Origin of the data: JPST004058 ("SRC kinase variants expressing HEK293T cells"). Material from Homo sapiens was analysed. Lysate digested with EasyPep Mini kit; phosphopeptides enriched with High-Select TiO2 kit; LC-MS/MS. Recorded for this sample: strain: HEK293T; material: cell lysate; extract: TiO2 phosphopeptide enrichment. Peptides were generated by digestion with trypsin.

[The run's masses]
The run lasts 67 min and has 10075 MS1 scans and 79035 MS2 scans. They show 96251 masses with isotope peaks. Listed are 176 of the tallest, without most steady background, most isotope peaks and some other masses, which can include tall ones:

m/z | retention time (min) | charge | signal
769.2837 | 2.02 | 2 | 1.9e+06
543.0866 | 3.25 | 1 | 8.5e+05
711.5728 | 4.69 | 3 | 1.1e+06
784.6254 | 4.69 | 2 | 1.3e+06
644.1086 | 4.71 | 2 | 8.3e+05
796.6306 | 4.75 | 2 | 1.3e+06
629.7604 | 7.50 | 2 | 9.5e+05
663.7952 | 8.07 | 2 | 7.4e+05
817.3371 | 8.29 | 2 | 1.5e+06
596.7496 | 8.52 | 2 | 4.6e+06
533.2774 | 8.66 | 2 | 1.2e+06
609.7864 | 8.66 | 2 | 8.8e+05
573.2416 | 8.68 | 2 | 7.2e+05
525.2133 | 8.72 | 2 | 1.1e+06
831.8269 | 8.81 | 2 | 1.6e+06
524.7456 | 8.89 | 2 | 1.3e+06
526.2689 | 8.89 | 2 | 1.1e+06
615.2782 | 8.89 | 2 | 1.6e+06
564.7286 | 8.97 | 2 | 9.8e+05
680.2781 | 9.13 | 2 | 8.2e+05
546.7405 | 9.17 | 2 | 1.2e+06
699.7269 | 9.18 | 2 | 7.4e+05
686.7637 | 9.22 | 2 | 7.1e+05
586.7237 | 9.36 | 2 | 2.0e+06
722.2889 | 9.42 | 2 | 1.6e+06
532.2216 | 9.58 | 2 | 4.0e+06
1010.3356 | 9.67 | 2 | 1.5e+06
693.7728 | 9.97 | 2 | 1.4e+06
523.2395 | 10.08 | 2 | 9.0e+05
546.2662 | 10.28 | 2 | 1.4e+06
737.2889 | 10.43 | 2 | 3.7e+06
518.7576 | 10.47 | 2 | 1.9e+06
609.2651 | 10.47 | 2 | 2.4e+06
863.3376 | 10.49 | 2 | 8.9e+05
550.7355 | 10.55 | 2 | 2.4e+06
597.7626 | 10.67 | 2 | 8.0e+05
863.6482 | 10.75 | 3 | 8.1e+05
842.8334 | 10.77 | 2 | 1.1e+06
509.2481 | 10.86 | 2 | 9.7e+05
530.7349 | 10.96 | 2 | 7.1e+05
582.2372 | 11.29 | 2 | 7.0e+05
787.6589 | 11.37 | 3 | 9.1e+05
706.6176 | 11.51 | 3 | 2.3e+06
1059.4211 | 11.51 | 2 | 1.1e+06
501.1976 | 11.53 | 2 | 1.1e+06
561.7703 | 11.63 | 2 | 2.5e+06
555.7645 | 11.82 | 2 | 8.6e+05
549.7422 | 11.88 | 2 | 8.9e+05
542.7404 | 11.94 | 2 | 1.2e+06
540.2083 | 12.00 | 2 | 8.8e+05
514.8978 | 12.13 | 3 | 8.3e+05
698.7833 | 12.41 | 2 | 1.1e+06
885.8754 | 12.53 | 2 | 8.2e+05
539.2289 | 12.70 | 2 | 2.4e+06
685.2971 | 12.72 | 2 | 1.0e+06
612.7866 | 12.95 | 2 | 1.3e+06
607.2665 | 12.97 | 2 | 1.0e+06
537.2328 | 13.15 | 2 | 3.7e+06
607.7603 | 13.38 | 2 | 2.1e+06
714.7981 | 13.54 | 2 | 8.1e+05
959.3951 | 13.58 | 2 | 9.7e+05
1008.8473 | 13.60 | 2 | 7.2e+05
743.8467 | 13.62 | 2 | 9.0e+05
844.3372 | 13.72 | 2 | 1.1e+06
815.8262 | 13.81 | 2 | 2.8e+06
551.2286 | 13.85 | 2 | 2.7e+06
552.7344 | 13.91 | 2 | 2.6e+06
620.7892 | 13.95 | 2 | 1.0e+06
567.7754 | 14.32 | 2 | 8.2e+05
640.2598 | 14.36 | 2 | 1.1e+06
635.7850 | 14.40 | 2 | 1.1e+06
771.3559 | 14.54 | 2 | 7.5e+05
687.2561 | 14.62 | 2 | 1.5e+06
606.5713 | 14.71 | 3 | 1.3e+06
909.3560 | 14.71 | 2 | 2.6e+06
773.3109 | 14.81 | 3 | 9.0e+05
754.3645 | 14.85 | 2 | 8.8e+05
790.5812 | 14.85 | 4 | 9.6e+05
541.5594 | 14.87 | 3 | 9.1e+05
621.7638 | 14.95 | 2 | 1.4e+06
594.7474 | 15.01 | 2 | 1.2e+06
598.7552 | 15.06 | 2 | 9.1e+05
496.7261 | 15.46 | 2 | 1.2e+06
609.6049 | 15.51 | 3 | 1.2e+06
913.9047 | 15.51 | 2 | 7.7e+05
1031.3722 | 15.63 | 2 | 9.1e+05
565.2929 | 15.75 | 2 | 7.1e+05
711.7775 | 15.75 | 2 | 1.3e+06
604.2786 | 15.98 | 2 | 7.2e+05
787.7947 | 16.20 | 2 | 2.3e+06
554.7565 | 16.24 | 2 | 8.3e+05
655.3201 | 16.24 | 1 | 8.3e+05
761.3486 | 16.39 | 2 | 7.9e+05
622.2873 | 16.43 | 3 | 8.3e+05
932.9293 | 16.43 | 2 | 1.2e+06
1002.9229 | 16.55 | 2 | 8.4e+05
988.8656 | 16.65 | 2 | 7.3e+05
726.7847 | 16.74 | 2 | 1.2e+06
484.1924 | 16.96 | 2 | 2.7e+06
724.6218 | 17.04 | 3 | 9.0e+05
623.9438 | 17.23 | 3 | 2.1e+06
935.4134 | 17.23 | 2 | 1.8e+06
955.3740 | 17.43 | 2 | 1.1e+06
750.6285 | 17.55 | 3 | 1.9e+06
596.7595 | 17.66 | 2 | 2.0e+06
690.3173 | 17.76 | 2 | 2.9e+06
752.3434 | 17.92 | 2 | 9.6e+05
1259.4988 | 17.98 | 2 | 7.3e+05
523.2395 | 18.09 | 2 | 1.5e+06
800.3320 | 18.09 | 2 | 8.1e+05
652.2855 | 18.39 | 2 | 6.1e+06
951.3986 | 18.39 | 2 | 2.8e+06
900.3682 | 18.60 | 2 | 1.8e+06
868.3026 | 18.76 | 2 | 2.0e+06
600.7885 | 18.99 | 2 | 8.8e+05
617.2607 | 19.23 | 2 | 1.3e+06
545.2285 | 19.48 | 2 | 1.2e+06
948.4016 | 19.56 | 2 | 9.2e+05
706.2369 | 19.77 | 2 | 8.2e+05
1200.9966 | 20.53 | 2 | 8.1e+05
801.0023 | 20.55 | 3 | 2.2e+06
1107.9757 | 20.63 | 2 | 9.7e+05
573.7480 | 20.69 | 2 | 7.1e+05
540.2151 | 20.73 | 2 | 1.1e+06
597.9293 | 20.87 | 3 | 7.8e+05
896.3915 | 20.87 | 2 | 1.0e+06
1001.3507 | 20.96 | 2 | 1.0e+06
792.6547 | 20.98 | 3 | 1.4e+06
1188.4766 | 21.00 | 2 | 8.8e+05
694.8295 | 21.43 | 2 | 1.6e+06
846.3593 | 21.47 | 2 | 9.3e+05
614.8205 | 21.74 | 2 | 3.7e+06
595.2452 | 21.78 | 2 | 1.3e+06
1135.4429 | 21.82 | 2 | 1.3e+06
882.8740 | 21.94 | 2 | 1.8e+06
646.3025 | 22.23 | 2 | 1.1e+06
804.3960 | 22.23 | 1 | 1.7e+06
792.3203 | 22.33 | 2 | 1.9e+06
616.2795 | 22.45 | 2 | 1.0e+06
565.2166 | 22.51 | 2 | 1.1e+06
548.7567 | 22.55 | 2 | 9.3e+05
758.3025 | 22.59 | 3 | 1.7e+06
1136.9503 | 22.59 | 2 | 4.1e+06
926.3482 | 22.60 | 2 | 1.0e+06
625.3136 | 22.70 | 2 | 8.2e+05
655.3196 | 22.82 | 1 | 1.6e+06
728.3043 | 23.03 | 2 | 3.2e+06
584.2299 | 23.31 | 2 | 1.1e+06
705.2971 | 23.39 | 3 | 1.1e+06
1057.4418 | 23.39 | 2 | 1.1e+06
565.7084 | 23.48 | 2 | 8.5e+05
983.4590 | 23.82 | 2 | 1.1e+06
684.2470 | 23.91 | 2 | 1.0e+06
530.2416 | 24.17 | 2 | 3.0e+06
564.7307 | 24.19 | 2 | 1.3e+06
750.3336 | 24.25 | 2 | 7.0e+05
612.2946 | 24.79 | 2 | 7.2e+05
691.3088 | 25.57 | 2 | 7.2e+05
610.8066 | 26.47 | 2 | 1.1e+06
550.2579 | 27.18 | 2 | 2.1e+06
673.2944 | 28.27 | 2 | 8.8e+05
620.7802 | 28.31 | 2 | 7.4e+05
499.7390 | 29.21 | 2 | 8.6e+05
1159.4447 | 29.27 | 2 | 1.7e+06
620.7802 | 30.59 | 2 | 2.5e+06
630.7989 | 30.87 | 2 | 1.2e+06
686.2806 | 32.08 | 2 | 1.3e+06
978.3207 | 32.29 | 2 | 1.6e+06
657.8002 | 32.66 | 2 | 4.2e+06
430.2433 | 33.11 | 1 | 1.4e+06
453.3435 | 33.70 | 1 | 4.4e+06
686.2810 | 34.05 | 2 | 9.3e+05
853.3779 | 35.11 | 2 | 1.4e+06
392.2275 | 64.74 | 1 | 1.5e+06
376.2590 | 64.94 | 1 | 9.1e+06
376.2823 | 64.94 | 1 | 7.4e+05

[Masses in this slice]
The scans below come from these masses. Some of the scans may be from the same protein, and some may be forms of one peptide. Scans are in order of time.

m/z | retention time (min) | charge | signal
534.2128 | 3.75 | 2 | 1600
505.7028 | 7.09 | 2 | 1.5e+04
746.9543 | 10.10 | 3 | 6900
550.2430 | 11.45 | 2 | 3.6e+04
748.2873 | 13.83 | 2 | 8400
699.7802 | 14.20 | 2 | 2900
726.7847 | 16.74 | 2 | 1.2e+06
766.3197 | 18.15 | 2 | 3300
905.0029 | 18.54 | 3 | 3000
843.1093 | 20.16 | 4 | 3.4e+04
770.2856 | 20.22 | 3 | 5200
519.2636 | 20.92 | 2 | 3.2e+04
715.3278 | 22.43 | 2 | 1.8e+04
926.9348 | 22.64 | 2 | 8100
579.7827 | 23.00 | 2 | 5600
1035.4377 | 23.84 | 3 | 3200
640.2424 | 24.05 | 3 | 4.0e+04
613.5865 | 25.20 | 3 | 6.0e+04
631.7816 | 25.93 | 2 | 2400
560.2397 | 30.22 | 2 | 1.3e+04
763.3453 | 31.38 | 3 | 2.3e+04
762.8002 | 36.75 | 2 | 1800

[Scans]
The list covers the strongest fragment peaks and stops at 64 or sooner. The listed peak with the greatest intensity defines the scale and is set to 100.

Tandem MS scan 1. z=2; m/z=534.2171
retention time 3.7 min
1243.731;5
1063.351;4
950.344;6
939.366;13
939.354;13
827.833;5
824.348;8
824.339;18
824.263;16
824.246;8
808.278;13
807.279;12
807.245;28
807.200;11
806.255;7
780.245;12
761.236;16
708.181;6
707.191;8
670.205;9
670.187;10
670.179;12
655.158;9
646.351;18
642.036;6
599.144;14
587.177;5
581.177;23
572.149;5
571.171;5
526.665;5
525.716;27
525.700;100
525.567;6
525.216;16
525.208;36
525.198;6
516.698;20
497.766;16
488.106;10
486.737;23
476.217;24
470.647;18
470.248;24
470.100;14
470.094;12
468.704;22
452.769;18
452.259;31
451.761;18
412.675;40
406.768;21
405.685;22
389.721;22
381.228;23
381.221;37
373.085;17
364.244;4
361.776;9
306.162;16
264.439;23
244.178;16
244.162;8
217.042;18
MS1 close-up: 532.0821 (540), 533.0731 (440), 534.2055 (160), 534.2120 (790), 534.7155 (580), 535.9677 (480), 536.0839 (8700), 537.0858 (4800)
Proposed sequence: QDY(+79.97)EAHPK
ID confidence: 99%
Annotated peaks: {"244.162": "y2 +PK", "381.221": "y3 +H", "452.259": "y4 +A", "824.339": "y6 +Y(+79.97)E", "412.675": "y6^2", "939.366": "y7 +D", "824.263": "b6", "470.094": "b3-NH3", "599.144": "b4-NH3", "670.179": "b5-NH3", "806.255": "b6-H2O", "807.245": "b6-NH3", "525.208": "precursor-H2O^2", "525.700": "precursor-NH3^2", "488.106": "int. DY(+79.97)E", "581.177": "int. Y(+79.97)EAH"}

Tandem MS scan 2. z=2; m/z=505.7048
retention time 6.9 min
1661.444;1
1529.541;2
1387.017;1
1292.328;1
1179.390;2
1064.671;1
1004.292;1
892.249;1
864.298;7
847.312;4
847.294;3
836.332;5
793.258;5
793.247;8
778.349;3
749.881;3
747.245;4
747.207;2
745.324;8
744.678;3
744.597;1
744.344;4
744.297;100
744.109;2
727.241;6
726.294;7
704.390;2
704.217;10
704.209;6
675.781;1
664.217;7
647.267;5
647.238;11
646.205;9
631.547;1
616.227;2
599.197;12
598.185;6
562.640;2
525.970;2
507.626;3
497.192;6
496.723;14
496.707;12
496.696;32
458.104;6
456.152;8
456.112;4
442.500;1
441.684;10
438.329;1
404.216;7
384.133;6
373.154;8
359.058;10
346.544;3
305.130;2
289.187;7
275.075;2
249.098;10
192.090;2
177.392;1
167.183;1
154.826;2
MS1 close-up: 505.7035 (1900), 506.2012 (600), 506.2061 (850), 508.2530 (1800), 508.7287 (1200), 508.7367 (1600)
Proposed sequence: EHPY(+79.97)DAAK
ID confidence: 99%
Annotated peaks: {"289.187": "y3 +AAK", "404.216": "y4 +D", "647.238": "y5 +Y(+79.97)", "744.297": "y6 +P", "793.258": "b6", "864.298": "b7 +A", "726.294": "y6-H2O", "249.098": "b2-H2O", "704.209": "b5-H2O", "496.696": "precursor-H2O^2", "497.192": "precursor-NH3^2"}

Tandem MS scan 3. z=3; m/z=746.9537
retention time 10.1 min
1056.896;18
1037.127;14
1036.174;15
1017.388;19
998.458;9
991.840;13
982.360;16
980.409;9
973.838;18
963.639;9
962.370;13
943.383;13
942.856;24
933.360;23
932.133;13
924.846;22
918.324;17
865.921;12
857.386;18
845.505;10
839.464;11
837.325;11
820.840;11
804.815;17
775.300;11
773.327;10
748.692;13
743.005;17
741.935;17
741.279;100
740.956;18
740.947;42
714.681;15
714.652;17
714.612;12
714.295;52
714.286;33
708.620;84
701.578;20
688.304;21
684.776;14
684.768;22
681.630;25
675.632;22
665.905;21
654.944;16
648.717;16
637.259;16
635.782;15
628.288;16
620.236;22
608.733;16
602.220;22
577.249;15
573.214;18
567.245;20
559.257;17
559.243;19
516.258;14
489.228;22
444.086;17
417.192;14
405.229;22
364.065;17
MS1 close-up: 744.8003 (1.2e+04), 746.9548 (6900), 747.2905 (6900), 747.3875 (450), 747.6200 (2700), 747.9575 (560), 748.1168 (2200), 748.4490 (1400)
Proposed sequence: QKEEEEAT(+79.97)AS(+79.97)ERNDADEK
ID confidence: 90%
Annotated peaks: {"577.249": "y5", "991.840": "y16^2", "773.327": "b6", "924.846": "b15^2", "982.360": "b16^2 +D", "559.243": "y5-H2O", "684.776": "y12-H3PO4^2", "918.324": "y15-H2O^2", "942.856": "y16-H3PO4^2", "998.458": "b9-H3PO4", "933.360": "b16-H3PO4^2", "973.838": "b16-NH3^2", "714.295": "precursor-H3PO4^3", "740.947": "precursor-H2O^3", "741.279": "precursor-NH3^3"}

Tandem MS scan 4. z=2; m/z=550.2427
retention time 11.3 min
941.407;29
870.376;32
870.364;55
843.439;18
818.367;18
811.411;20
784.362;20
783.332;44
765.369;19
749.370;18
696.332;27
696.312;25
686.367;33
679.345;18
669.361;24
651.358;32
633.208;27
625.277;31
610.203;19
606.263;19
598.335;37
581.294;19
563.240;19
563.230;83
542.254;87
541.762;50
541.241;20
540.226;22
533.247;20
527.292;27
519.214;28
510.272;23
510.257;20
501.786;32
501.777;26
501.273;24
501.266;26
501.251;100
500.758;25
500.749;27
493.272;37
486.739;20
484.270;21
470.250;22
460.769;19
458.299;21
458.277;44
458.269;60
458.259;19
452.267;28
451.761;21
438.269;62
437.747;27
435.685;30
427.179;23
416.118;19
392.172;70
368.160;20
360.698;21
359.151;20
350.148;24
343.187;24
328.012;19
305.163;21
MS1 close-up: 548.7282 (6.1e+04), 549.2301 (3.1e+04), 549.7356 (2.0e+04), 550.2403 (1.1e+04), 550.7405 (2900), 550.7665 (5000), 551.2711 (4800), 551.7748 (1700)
Proposed sequence: SAASSAS(+79.97)PVSR
ID confidence: 99%
Annotated peaks: {"458.269": "y4", "625.277": "y5 +S(+79.97)", "696.312": "y6 +A", "783.332": "y7 +S", "392.172": "y7^2", "870.376": "y8 +S", "435.685": "y8^2", "941.407": "y9 +A", "527.292": "y5-H3PO4", "598.335": "y6-H3PO4", "343.187": "y7-H3PO4^2", "427.179": "y8-NH3^2", "843.439": "y9-H3PO4", "501.251": "precursor-H3PO4^2", "541.241": "precursor-H2O^2"}

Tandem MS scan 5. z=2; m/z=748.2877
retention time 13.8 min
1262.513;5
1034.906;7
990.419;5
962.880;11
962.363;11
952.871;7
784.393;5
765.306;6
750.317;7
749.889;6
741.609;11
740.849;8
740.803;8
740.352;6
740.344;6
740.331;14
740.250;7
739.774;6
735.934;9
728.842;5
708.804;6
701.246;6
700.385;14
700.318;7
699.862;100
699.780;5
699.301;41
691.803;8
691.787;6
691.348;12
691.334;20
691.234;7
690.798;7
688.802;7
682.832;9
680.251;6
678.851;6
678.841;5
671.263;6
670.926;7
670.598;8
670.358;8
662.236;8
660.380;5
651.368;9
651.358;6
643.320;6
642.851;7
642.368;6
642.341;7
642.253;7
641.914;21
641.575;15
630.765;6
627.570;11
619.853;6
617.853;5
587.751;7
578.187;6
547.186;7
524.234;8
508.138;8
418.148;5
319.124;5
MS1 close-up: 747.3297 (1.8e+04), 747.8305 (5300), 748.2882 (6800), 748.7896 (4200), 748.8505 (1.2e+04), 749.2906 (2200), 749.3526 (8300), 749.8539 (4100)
Proposed sequence: HLS(+79.97)EGTNSY(+79.97)ATR
ID confidence: 45%
Other possibilities: HLS(+79.97)EGTNS(+79.97)YATR, 20%; HLS(+79.97)EGT(+79.97)NSYATR, 10%; HLS(+79.97)EGTNSYAT(+79.97)R, 5%; something unlisted, 20%
Annotated peaks (top candidate): {"418.148": "b3 +HLS(+79.97)", "547.186": "b4 +E", "630.765": "y11-H3PO4^2", "699.301": "precursor-H3PO4^2", "739.774": "precursor-NH3^2"}

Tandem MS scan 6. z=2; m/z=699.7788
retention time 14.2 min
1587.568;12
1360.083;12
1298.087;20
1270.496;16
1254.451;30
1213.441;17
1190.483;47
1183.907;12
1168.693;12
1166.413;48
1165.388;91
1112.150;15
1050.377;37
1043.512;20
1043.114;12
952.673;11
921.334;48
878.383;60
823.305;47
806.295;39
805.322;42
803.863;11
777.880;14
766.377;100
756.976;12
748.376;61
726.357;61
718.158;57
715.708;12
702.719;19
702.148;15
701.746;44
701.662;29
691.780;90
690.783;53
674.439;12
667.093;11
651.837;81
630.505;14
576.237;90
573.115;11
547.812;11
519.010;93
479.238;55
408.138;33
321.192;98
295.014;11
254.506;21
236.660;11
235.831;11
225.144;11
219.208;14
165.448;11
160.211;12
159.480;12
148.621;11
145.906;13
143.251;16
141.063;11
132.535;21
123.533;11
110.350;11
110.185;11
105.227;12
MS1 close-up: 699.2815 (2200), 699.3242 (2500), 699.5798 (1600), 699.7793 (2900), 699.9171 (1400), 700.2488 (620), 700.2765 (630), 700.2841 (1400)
Proposed sequence: KGYEDDDY(+79.97)VSK
ID confidence: 99%
Annotated peaks: {"576.237": "y4", "806.295": "y6 +DD", "921.334": "y7 +D", "1050.377": "y8 +E", "1213.441": "y9 +Y", "823.305": "b7", "1165.388": "b9 +Y(+79.97)V", "321.192": "a3", "690.783": "precursor-H2O^2", "408.138": "int. YED"}

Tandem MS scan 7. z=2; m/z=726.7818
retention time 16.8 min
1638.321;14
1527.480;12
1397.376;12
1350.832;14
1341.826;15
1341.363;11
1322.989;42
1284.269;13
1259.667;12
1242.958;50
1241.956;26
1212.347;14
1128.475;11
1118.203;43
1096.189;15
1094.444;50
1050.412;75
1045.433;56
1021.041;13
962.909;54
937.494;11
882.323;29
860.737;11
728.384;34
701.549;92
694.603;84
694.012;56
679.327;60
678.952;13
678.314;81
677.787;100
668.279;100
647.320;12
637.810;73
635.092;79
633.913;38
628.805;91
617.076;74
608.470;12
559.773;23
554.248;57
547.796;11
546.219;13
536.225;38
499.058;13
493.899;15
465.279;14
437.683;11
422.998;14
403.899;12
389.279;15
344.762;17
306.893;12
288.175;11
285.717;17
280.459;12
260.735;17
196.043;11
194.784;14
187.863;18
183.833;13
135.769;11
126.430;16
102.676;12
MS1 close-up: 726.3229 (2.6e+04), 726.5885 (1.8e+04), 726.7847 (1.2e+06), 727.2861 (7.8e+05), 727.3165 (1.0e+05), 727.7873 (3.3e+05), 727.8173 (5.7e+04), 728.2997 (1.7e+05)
Proposed sequence: no reliable match

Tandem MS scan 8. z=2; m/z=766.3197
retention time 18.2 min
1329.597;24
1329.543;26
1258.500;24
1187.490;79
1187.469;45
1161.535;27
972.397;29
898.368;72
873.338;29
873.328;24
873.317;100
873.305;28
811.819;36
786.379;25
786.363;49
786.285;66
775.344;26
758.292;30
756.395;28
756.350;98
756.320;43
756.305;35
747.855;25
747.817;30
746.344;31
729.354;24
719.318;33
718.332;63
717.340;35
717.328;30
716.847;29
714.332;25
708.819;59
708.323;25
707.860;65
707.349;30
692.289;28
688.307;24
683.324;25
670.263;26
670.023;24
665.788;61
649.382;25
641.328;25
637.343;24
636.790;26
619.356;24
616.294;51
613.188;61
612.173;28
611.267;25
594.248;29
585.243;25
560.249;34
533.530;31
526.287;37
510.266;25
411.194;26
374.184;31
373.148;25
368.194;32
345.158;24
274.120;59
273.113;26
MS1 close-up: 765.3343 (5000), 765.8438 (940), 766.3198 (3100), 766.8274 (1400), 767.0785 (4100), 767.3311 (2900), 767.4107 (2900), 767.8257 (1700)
Proposed sequence: MAAAGGTVSGPS(+79.97)SAC(+57.02)K
ID confidence: 40%
Other possibilities: MAAAGGTVSGPSS(+79.97)AC(+57.02)K, 35%; something unlisted, 25%
Annotated peaks (top candidate): {"786.285": "y7", "873.317": "y8 +S", "972.397": "y9 +V", "1187.469": "y12 +GGT", "594.248": "y12^2", "1258.500": "y13 +A", "1329.543": "y14 +A", "274.120": "b3 +MAA", "345.158": "b4 +A", "560.249": "b7 +GGT", "746.344": "b9 +VS", "688.307": "y7-H3PO4", "775.344": "y8-H3PO4", "585.243": "y12-H2O^2", "616.294": "y14-H3PO4^2", "692.289": "y15-NH3^2", "717.328": "precursor-H3PO4^2"}

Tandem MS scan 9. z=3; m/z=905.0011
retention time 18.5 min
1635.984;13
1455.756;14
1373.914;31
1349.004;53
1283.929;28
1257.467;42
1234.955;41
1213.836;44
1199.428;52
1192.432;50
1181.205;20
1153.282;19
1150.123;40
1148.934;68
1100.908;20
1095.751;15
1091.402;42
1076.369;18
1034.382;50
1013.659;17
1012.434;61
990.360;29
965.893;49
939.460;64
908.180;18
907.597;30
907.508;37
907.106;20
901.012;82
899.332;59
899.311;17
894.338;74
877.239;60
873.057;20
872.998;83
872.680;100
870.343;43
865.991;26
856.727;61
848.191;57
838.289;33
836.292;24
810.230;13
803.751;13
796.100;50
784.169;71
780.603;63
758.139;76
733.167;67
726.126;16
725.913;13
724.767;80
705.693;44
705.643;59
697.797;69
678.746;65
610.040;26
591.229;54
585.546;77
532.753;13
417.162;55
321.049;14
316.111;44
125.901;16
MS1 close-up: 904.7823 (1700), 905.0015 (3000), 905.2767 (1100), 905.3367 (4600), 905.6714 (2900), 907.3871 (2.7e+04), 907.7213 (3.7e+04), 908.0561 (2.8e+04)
Proposed sequence: DEATDGGGDNKEGEDS(+79.97)SVIHY(+79.97)DDK
ID confidence: 55%
Other possibilities: DEATDGGGDNKEGEDSS(+79.97)VIHY(+79.97)DDK, 35%
Annotated peaks (top candidate): {"870.343": "y6", "1034.382": "y17^2", "1091.402": "y19^2 +GG", "1148.934": "y20^2 +D", "1199.428": "y21^2 +T", "1234.955": "y22^2 +A", "316.111": "b3 +DEA", "417.162": "b4 +T", "1283.929": "b23^2", "899.332": "precursor-NH3^3"}

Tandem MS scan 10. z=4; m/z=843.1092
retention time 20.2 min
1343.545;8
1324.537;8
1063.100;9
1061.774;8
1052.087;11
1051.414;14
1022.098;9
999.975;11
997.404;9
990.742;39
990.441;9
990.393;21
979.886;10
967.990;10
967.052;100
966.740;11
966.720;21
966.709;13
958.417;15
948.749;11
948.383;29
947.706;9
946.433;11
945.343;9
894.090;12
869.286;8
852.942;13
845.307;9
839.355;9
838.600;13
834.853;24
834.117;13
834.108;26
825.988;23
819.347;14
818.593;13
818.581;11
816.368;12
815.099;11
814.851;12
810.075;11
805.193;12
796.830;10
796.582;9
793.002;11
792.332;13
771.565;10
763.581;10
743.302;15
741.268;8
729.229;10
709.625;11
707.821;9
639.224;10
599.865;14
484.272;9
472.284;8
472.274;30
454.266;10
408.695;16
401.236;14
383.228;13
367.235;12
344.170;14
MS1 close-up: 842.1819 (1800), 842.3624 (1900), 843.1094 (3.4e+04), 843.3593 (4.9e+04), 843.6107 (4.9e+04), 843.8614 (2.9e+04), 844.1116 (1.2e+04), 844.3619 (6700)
Proposed sequence: VSTLAGPS(+79.97)SDDENEEESKPEKEDEPQEDAK
ID confidence: 30%
Other possibilities: VSTLAGPSSDDENEEES(+79.97)KPEKEDEPQEDAK, 30%; VSTLAGPSS(+79.97)DDENEEESKPEKEDEPQEDAK, 25%; something unlisted, 15%
Annotated peaks (top candidate): {"344.170": "y6^2", "816.368": "y7 +E", "408.695": "y7^2", "707.821": "y12^2", "792.332": "y20^3", "947.706": "y24^3", "966.720": "y25^3 +G", "990.393": "y26^3 +A", "1061.774": "y28^3 +TL", "796.582": "y28^4", "401.236": "b4", "472.274": "b5 +A", "1051.414": "b28^3", "383.228": "b4-H2O", "454.266": "b5-H2O", "838.600": "precursor-H2O^4", "796.830": "y28^4 iso1"}

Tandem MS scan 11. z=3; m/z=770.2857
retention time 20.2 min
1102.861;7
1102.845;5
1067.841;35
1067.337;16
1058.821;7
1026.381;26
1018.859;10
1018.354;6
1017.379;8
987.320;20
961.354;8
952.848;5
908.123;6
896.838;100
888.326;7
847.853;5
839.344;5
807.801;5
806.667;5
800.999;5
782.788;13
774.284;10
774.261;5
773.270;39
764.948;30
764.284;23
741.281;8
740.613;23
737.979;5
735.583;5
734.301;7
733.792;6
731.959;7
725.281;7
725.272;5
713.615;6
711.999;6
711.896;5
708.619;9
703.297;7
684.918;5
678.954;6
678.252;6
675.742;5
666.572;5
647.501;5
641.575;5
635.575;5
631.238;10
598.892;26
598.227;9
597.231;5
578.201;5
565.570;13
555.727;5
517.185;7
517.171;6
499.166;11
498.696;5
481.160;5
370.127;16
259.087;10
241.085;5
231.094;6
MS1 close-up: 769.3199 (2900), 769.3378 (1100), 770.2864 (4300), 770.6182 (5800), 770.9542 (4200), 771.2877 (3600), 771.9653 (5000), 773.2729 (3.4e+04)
Proposed sequence: EEEEPMDTSS(+79.97)VTHTEHY(+79.97)K
ID confidence: 15%
Other possibilities: EEEEPMDTSSVTHT(+79.97)EHY(+79.97)K, 10%; EEEEPMDTSSVT(+79.97)HTEHY(+79.97)K, 10%; EEEEPMDTSS(+79.97)VTHT(+79.97)EHYK, 10%; something unlisted, 55%
Annotated peaks (top candidate): {"631.238": "y9^2", "725.272": "y11^2 +TS", "782.788": "y12^2 +D", "896.838": "y14^2 +PM", "259.087": "b2 +EE", "517.171": "b4 +EE", "961.354": "b8", "733.792": "y12-H3PO4^2", "774.284": "y12-NH3^2", "847.853": "y14-H3PO4^2", "888.326": "y14-NH3^2", "952.848": "y15-NH3^2", "1017.379": "y16-NH3^2", "241.085": "b2-H2O", "370.127": "b3-H2O", "499.166": "b4-H2O", "231.094": "a2", "764.284": "precursor-H2O^3", "734.301": "y12-H3PO4^2 iso1"}

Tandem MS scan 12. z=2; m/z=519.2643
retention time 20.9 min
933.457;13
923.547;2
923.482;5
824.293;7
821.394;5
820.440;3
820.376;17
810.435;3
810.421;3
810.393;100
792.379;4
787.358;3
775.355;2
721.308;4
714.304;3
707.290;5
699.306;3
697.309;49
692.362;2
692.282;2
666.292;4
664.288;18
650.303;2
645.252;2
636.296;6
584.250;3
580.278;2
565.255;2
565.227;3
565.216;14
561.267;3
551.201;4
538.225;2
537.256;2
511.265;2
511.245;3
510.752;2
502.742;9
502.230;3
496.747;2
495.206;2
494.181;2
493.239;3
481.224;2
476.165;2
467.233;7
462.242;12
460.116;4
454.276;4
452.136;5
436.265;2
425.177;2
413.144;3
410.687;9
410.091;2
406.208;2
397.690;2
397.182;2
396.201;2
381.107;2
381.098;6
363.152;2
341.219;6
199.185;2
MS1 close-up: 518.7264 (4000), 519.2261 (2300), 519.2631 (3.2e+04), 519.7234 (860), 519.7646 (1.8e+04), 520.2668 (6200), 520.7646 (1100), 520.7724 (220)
Proposed sequence: NILY(+79.97)HAVK
ID confidence: 65%
Other possibilities: NIIY(+79.97)HAVK, 35%
Annotated peaks (top candidate): {"454.276": "y4", "697.309": "y5 +Y(+79.97)", "810.393": "y6 +L", "923.482": "y7 +I", "462.242": "y7^2", "341.219": "b3 +NIL", "584.250": "b4 +Y(+79.97)", "721.308": "b5 +H", "436.265": "y4-H2O", "397.182": "y6-NH3^2", "510.752": "precursor-NH3^2", "381.098": "int. Y(+79.97)H", "452.136": "int. Y(+79.97)HA", "494.181": "int. LY(+79.97)H", "551.201": "int. Y(+79.97)HAV", "565.216": "int. LY(+79.97)HA"}

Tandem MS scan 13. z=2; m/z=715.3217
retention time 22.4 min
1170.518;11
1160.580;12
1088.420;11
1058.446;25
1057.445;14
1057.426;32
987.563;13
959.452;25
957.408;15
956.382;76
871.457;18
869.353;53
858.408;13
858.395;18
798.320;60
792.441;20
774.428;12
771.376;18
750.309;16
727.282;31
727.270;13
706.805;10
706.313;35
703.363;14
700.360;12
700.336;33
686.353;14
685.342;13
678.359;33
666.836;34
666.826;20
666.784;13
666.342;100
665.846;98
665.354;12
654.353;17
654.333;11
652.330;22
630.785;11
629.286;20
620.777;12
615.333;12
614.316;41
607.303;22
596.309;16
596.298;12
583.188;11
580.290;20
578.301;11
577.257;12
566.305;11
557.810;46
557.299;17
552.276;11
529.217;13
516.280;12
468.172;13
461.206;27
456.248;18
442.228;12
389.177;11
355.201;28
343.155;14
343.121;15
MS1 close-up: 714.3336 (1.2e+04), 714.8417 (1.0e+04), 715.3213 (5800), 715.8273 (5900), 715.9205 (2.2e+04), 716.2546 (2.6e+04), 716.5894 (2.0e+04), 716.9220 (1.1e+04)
Proposed sequence: TASLTSAAS(+79.97)VDGNR
ID confidence: 99%
Annotated peaks: {"461.206": "y4", "727.282": "y6 +S(+79.97)V", "798.320": "y7 +A", "869.353": "y8 +A", "956.382": "y9 +S", "1057.426": "y10 +T", "529.217": "y10^2", "1170.518": "y11 +L", "629.286": "y12^2 +S", "703.363": "b8", "700.336": "y7-H3PO4", "771.376": "y8-H3PO4", "858.408": "y9-H3PO4", "959.452": "y10-H3PO4", "577.257": "y11-NH3^2", "580.290": "y12-H3PO4^2", "355.201": "b4-H2O", "456.248": "b5-H2O", "614.316": "b7-H2O", "685.342": "b8-H2O", "871.457": "b10-H3PO4", "666.342": "precursor-H3PO4^2", "706.313": "precursor-H2O^2", "706.805": "precursor-NH3^2"}

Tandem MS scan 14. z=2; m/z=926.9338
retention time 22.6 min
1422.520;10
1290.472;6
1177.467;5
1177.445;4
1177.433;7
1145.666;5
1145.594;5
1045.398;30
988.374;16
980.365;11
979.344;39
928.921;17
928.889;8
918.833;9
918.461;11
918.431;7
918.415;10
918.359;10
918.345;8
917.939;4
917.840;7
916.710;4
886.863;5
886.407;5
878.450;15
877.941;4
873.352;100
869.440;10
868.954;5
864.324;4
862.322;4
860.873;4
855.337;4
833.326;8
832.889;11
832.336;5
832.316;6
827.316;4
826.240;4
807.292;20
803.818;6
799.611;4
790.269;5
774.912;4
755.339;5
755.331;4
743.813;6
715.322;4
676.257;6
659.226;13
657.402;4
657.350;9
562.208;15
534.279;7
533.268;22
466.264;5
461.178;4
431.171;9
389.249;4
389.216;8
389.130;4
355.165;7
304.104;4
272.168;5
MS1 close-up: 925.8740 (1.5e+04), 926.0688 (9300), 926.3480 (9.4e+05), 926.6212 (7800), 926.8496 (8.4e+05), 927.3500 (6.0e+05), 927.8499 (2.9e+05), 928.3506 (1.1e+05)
Proposed sequence: TSPS(+79.97)SPAPLPHQEATPR
ID confidence: 40%
Other possibilities: TSPSS(+79.97)PAPLPHQEATPR, 35%; TS(+79.97)PSSPAPLPHQEATPR, 10%; something unlisted, 15%
Annotated peaks (top candidate): {"272.168": "y2 +PR", "1145.594": "y10", "657.350": "y12^2 +PA", "832.889": "y15^2 +PS(+79.97)S", "918.415": "b9", "918.431": "y8-NH3", "355.165": "b4-H3PO4", "877.941": "precursor-H3PO4^2", "917.939": "precursor-H2O^2"}

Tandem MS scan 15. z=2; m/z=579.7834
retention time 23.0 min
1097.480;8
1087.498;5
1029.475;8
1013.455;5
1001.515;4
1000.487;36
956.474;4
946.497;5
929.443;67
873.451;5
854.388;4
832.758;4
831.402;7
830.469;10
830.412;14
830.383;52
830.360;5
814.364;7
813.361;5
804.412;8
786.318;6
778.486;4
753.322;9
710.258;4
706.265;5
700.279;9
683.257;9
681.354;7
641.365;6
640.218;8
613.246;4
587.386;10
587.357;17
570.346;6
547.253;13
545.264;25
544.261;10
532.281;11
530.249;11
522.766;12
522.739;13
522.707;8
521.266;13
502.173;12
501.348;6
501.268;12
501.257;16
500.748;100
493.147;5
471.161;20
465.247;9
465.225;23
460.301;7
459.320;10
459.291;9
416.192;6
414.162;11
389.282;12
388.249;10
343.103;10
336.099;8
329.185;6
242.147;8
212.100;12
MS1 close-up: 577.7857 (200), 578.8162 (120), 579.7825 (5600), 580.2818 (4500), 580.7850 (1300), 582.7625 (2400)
Proposed sequence: ASAVY(+79.97)QALQK
ID confidence: 99%
Annotated peaks: {"388.249": "y3 +LQK", "459.291": "y4 +A", "587.357": "y5 +Q", "830.383": "y6 +Y(+79.97)", "929.443": "y7 +V", "465.225": "y7^2", "1000.487": "y8 +A", "500.748": "y8^2", "1087.498": "y9 +S", "544.261": "y9^2", "329.185": "b4", "700.279": "b6 +Y(+79.97)Q", "813.361": "y6-NH3", "212.100": "b3-H2O", "343.103": "int. VY(+79.97)", "471.161": "int. VY(+79.97)Q"}

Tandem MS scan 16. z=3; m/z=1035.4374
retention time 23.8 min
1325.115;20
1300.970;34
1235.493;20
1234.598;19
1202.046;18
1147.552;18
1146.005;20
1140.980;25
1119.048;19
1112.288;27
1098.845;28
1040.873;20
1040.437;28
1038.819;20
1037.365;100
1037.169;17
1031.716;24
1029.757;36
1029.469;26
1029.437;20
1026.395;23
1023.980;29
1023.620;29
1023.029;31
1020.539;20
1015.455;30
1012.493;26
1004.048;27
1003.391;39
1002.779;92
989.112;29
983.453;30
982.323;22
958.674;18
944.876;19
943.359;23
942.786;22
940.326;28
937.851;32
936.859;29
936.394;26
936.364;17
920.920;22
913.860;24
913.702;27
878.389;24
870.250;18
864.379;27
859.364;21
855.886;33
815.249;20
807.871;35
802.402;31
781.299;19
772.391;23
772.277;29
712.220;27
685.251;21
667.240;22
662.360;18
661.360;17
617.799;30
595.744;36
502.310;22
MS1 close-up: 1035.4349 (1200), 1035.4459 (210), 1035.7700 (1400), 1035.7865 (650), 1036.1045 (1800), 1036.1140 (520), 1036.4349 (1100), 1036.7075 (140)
Proposed sequence: EQDNSES(+79.97)PNGRTS(+79.97)PLVSQNNEQGSTLR
ID confidence: 25%
Other possibilities: EQDNS(+79.97)ESPNGRTS(+79.97)PLVSQNNEQGSTLR, 15%; something unlisted, 60%
Annotated peaks (top candidate): {"661.360": "y6", "1012.493": "y18^2", "870.250": "b7", "936.364": "b16^2", "772.391": "y7-H2O", "685.251": "b6-H2O", "772.277": "b7-H3PO4", "781.299": "b14-H3PO4^2", "1002.779": "precursor-H3PO4^3", "1029.437": "precursor-H2O^3", "1029.757": "precursor-NH3^3", "936.859": "b16^2 iso1"}

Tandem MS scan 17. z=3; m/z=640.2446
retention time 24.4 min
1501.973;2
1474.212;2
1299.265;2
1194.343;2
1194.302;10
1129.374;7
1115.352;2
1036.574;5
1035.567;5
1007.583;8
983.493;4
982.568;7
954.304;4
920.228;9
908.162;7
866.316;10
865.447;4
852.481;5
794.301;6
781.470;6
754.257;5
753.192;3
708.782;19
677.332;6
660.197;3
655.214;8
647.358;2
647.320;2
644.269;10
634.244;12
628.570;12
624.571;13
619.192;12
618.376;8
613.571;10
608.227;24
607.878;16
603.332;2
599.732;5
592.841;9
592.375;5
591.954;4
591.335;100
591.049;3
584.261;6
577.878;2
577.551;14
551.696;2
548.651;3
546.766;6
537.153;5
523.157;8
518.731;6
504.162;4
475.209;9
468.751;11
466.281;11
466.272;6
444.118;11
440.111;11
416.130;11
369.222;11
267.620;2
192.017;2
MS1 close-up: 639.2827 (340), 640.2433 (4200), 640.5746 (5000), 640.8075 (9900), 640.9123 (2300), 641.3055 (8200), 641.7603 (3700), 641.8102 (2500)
Proposed sequence: STAY(+79.97)EDYYY(+79.97)HPPPR
ID confidence: 20%
Other possibilities: STAY(+79.97)EDY(+79.97)YYHPPPR, 15%; S(+79.97)TAYEDY(+79.97)YYHPPPR, 15%; S(+79.97)TAYEDYYY(+79.97)HPPPR, 10%; something unlisted, 40%
Annotated peaks (top candidate): {"369.222": "y3 +PPR", "466.281": "y4 +P", "603.332": "y5 +H", "644.269": "y9^2", "708.782": "y10^2 +E", "634.244": "precursor-H2O^3"}

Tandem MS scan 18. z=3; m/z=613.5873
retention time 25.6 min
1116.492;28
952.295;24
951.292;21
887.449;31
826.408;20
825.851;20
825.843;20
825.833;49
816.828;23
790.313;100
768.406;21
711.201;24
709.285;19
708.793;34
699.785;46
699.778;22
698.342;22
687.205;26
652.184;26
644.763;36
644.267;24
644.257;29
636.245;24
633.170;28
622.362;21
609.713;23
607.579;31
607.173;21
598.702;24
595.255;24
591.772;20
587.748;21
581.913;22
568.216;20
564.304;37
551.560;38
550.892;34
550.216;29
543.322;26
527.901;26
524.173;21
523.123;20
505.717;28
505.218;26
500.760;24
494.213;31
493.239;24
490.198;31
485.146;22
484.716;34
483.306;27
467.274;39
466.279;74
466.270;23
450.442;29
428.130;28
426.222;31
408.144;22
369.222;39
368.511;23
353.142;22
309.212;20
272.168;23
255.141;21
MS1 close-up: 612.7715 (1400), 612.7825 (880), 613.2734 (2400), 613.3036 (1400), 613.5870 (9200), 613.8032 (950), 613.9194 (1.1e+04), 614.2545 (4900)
Proposed sequence: STAYEDYYY(+79.97)HPPPR
ID confidence: 50%
Other possibilities: STAYEDYY(+79.97)YHPPPR, 40%; STAYEDY(+79.97)YYHPPPR, 10%
Annotated peaks (top candidate): {"272.168": "y2 +PR", "369.222": "y3 +P", "466.279": "y4 +P", "505.218": "y7^2 +YY(+79.97)H", "644.267": "y9^2 +DY", "708.793": "y10^2 +E", "790.313": "y11^2 +Y", "825.833": "y12^2 +A", "550.892": "y12^3", "255.141": "y2-NH3", "699.778": "y10-H2O^2", "816.828": "y12-H2O^2", "607.579": "precursor-H2O^3", "505.717": "y7^2 iso1", "644.763": "y9^2 iso1"}

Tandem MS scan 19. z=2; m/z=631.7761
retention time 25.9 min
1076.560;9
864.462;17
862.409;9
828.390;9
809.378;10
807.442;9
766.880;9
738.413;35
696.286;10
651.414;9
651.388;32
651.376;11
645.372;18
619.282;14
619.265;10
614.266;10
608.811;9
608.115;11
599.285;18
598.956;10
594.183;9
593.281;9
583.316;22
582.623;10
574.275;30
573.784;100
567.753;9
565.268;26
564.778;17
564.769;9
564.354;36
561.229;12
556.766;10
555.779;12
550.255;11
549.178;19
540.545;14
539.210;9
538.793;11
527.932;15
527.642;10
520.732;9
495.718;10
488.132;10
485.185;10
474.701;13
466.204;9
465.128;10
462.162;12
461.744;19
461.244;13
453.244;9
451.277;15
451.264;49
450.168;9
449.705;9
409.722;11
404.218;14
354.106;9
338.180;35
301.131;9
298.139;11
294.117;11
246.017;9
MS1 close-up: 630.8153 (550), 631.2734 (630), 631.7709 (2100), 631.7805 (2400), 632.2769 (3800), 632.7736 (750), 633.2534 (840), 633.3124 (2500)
Proposed sequence: ENGGS(+79.97)SSILYR
ID confidence: 98%
Annotated peaks: {"338.180": "y2 +YR", "451.264": "y3 +L", "564.354": "y4 +I", "651.388": "y5 +S", "738.413": "y6 +S", "807.442": "y7-H3PO4", "404.218": "y7-H3PO4^2", "864.462": "y8-H3PO4", "461.244": "y9-H3PO4^2"}

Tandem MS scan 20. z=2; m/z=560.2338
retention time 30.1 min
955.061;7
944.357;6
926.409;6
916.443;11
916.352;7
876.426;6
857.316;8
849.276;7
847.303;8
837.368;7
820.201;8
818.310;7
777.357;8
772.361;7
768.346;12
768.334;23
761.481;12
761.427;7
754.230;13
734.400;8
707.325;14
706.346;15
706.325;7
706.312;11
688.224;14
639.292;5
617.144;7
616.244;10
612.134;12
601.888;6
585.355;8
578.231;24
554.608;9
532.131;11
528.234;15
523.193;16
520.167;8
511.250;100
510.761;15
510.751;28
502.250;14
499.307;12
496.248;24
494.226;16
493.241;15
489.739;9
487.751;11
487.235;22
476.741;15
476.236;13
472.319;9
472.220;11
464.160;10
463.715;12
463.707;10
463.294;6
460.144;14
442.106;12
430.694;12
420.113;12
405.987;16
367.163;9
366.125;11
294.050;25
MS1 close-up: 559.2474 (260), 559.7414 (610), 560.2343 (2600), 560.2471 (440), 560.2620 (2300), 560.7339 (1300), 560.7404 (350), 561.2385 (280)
Proposed sequence: Y(+79.97)GIKPEWM(+15.99)
ID confidence: 65%
Other possibilities: Y(+79.97)GIKPEW(+15.99)M, 10%; something unlisted, 25%
Annotated peaks (top candidate): {"578.231": "y4", "706.325": "y5 +K", "876.426": "y7 +GI", "639.292": "b5", "768.334": "b6 +E", "511.250": "precursor-H3PO4^2", "528.234": "precursor-CH4SO^2"}

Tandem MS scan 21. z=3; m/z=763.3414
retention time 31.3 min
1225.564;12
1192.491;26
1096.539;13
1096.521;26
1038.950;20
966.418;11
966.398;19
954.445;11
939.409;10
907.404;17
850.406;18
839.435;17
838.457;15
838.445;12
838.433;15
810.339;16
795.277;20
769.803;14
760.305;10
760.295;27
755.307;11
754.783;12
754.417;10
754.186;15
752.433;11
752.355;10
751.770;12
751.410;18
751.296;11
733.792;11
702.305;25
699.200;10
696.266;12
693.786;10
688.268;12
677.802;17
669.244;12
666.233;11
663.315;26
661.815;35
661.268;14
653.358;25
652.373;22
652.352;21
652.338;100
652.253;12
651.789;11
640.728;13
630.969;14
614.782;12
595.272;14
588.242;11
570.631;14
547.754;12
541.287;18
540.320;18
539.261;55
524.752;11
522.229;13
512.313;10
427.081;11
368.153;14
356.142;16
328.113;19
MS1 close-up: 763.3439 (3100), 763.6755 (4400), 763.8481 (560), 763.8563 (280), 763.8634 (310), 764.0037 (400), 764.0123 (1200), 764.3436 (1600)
Proposed sequence: VLQAQGS(+79.97)SDPEEESVLYSNR
ID confidence: 45%
Other possibilities: VLQAQGSS(+79.97)DPEEESVLYSNR, 45%
Annotated peaks (top candidate): {"539.261": "y4", "652.338": "y5 +L", "751.410": "y6 +V", "838.445": "y7 +S", "1096.521": "y9 +EE", "1225.564": "y10 +E", "661.815": "y11^2 +P", "540.320": "b5", "966.398": "b9", "1192.491": "b11 +PE", "522.229": "y4-NH3"}

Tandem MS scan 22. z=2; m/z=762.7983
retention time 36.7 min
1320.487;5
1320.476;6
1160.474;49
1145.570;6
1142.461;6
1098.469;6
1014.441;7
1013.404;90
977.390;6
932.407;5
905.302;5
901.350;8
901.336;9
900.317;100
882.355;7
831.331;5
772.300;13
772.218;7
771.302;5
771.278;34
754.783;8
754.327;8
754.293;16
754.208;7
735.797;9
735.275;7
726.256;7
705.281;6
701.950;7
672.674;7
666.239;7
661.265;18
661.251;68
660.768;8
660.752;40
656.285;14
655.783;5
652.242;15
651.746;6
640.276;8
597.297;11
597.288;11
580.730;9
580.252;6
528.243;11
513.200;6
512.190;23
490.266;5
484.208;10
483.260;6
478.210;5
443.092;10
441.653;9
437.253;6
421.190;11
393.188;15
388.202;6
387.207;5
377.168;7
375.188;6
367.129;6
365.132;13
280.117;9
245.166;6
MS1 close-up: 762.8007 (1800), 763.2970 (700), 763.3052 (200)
Proposed sequence: GFC(+57.02)FLEY(+79.97)EDHK
ID confidence: 99%
Annotated peaks: {"528.243": "y4", "771.278": "y5 +Y(+79.97)", "900.317": "y6 +E", "1013.404": "y7 +L", "1160.474": "y8 +F", "580.730": "y8^2", "1320.487": "y9 +C(+57.02)", "660.752": "y9^2", "365.132": "b3 +GFC(+57.02)", "512.190": "b4 +F", "754.327": "b6 +LE", "441.653": "y6-H2O^2", "1142.461": "y8-H2O", "651.746": "y9-H2O^2", "652.242": "y9-NH3^2", "754.293": "precursor-NH3^2", "421.190": "int. C(+57.02)FL"}

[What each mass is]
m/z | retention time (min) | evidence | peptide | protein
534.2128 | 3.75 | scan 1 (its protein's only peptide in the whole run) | QDY(+79.97)EAHPK | POLK (rests on one peptide)
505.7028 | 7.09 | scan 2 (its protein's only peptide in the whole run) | EHPY(+79.97)DAAK | ATP6V1F (rests on one peptide)
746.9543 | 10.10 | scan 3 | QKEEEEAT(+79.97)AS(+79.97)ERNDADEK | GPATCH4
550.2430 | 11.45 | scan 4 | SAASSAS(+79.97)PVSR | XRCC1
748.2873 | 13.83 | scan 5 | HLS(+79.97)EGTNSY(+79.97)ATR (site uncertain) | MORC3
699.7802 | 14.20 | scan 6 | KGYEDDDY(+79.97)VSK | CCNH
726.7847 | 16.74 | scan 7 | unlabelled | -
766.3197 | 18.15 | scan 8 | MAAAGGTVSGPS(+79.97)SAC(+57.02)K (only a guess) | HECTD1, if the peptide is right
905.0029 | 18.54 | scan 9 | DEATDGGGDNKEGEDS(+79.97)SVIHY(+79.97)DDK (site uncertain) | CHD4
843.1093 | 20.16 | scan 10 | VSTLAGPS(+79.97)SDDENEEESKPEKEDEPQEDAK (site uncertain) | HECTD1
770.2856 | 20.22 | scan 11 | EEEEPMDTSS(+79.97)VTHTEHY(+79.97)K (only a guess) | HNRNPR, if the peptide is right
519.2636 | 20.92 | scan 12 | NILY(+79.97)HAVK (I or L uncertain) | JMJD1C (or a close relative)
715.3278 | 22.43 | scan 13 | TASLTSAAS(+79.97)VDGNR | NDRG2
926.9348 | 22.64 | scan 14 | TSPS(+79.97)SPAPLPHQEATPR (site uncertain) | SLC4A2
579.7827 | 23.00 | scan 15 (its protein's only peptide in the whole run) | ASAVY(+79.97)QALQK | LYPLAL1 (rests on one peptide)
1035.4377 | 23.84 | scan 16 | EQDNSES(+79.97)PNGRTS(+79.97)PLVSQNNEQGSTLR (only a guess) | JMJD1C, if the peptide is right
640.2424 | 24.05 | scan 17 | STAY(+79.97)EDYYY(+79.97)HPPPR (only a guess) | HNRNPR, if the peptide is right
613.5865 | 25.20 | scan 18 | STAYEDYYY(+79.97)HPPPR (site uncertain) | HNRNPR
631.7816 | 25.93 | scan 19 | ENGGS(+79.97)SSILYR | SNTB2
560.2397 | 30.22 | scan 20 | Y(+79.97)GIKPEWM(+15.99) (uncertain) | CHD4 (or a close relative), if the peptide is right
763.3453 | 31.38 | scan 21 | VLQAQGS(+79.97)SDPEEESVLYSNR (site uncertain) | TOMM34
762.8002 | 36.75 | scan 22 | GFC(+57.02)FLEY(+79.97)EDHK | HNRNPR (or a close relative)

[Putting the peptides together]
- Scans 18 and 22: 2 peptides of Heterogeneous nuclear ribonucleoprotein R (HNRNPR, O43390). These scans cover residues 290-300 and 428-441 of its 633 residues. 1 of the peptides could also come from a close relative. Scans 11 and 17 may belong here too.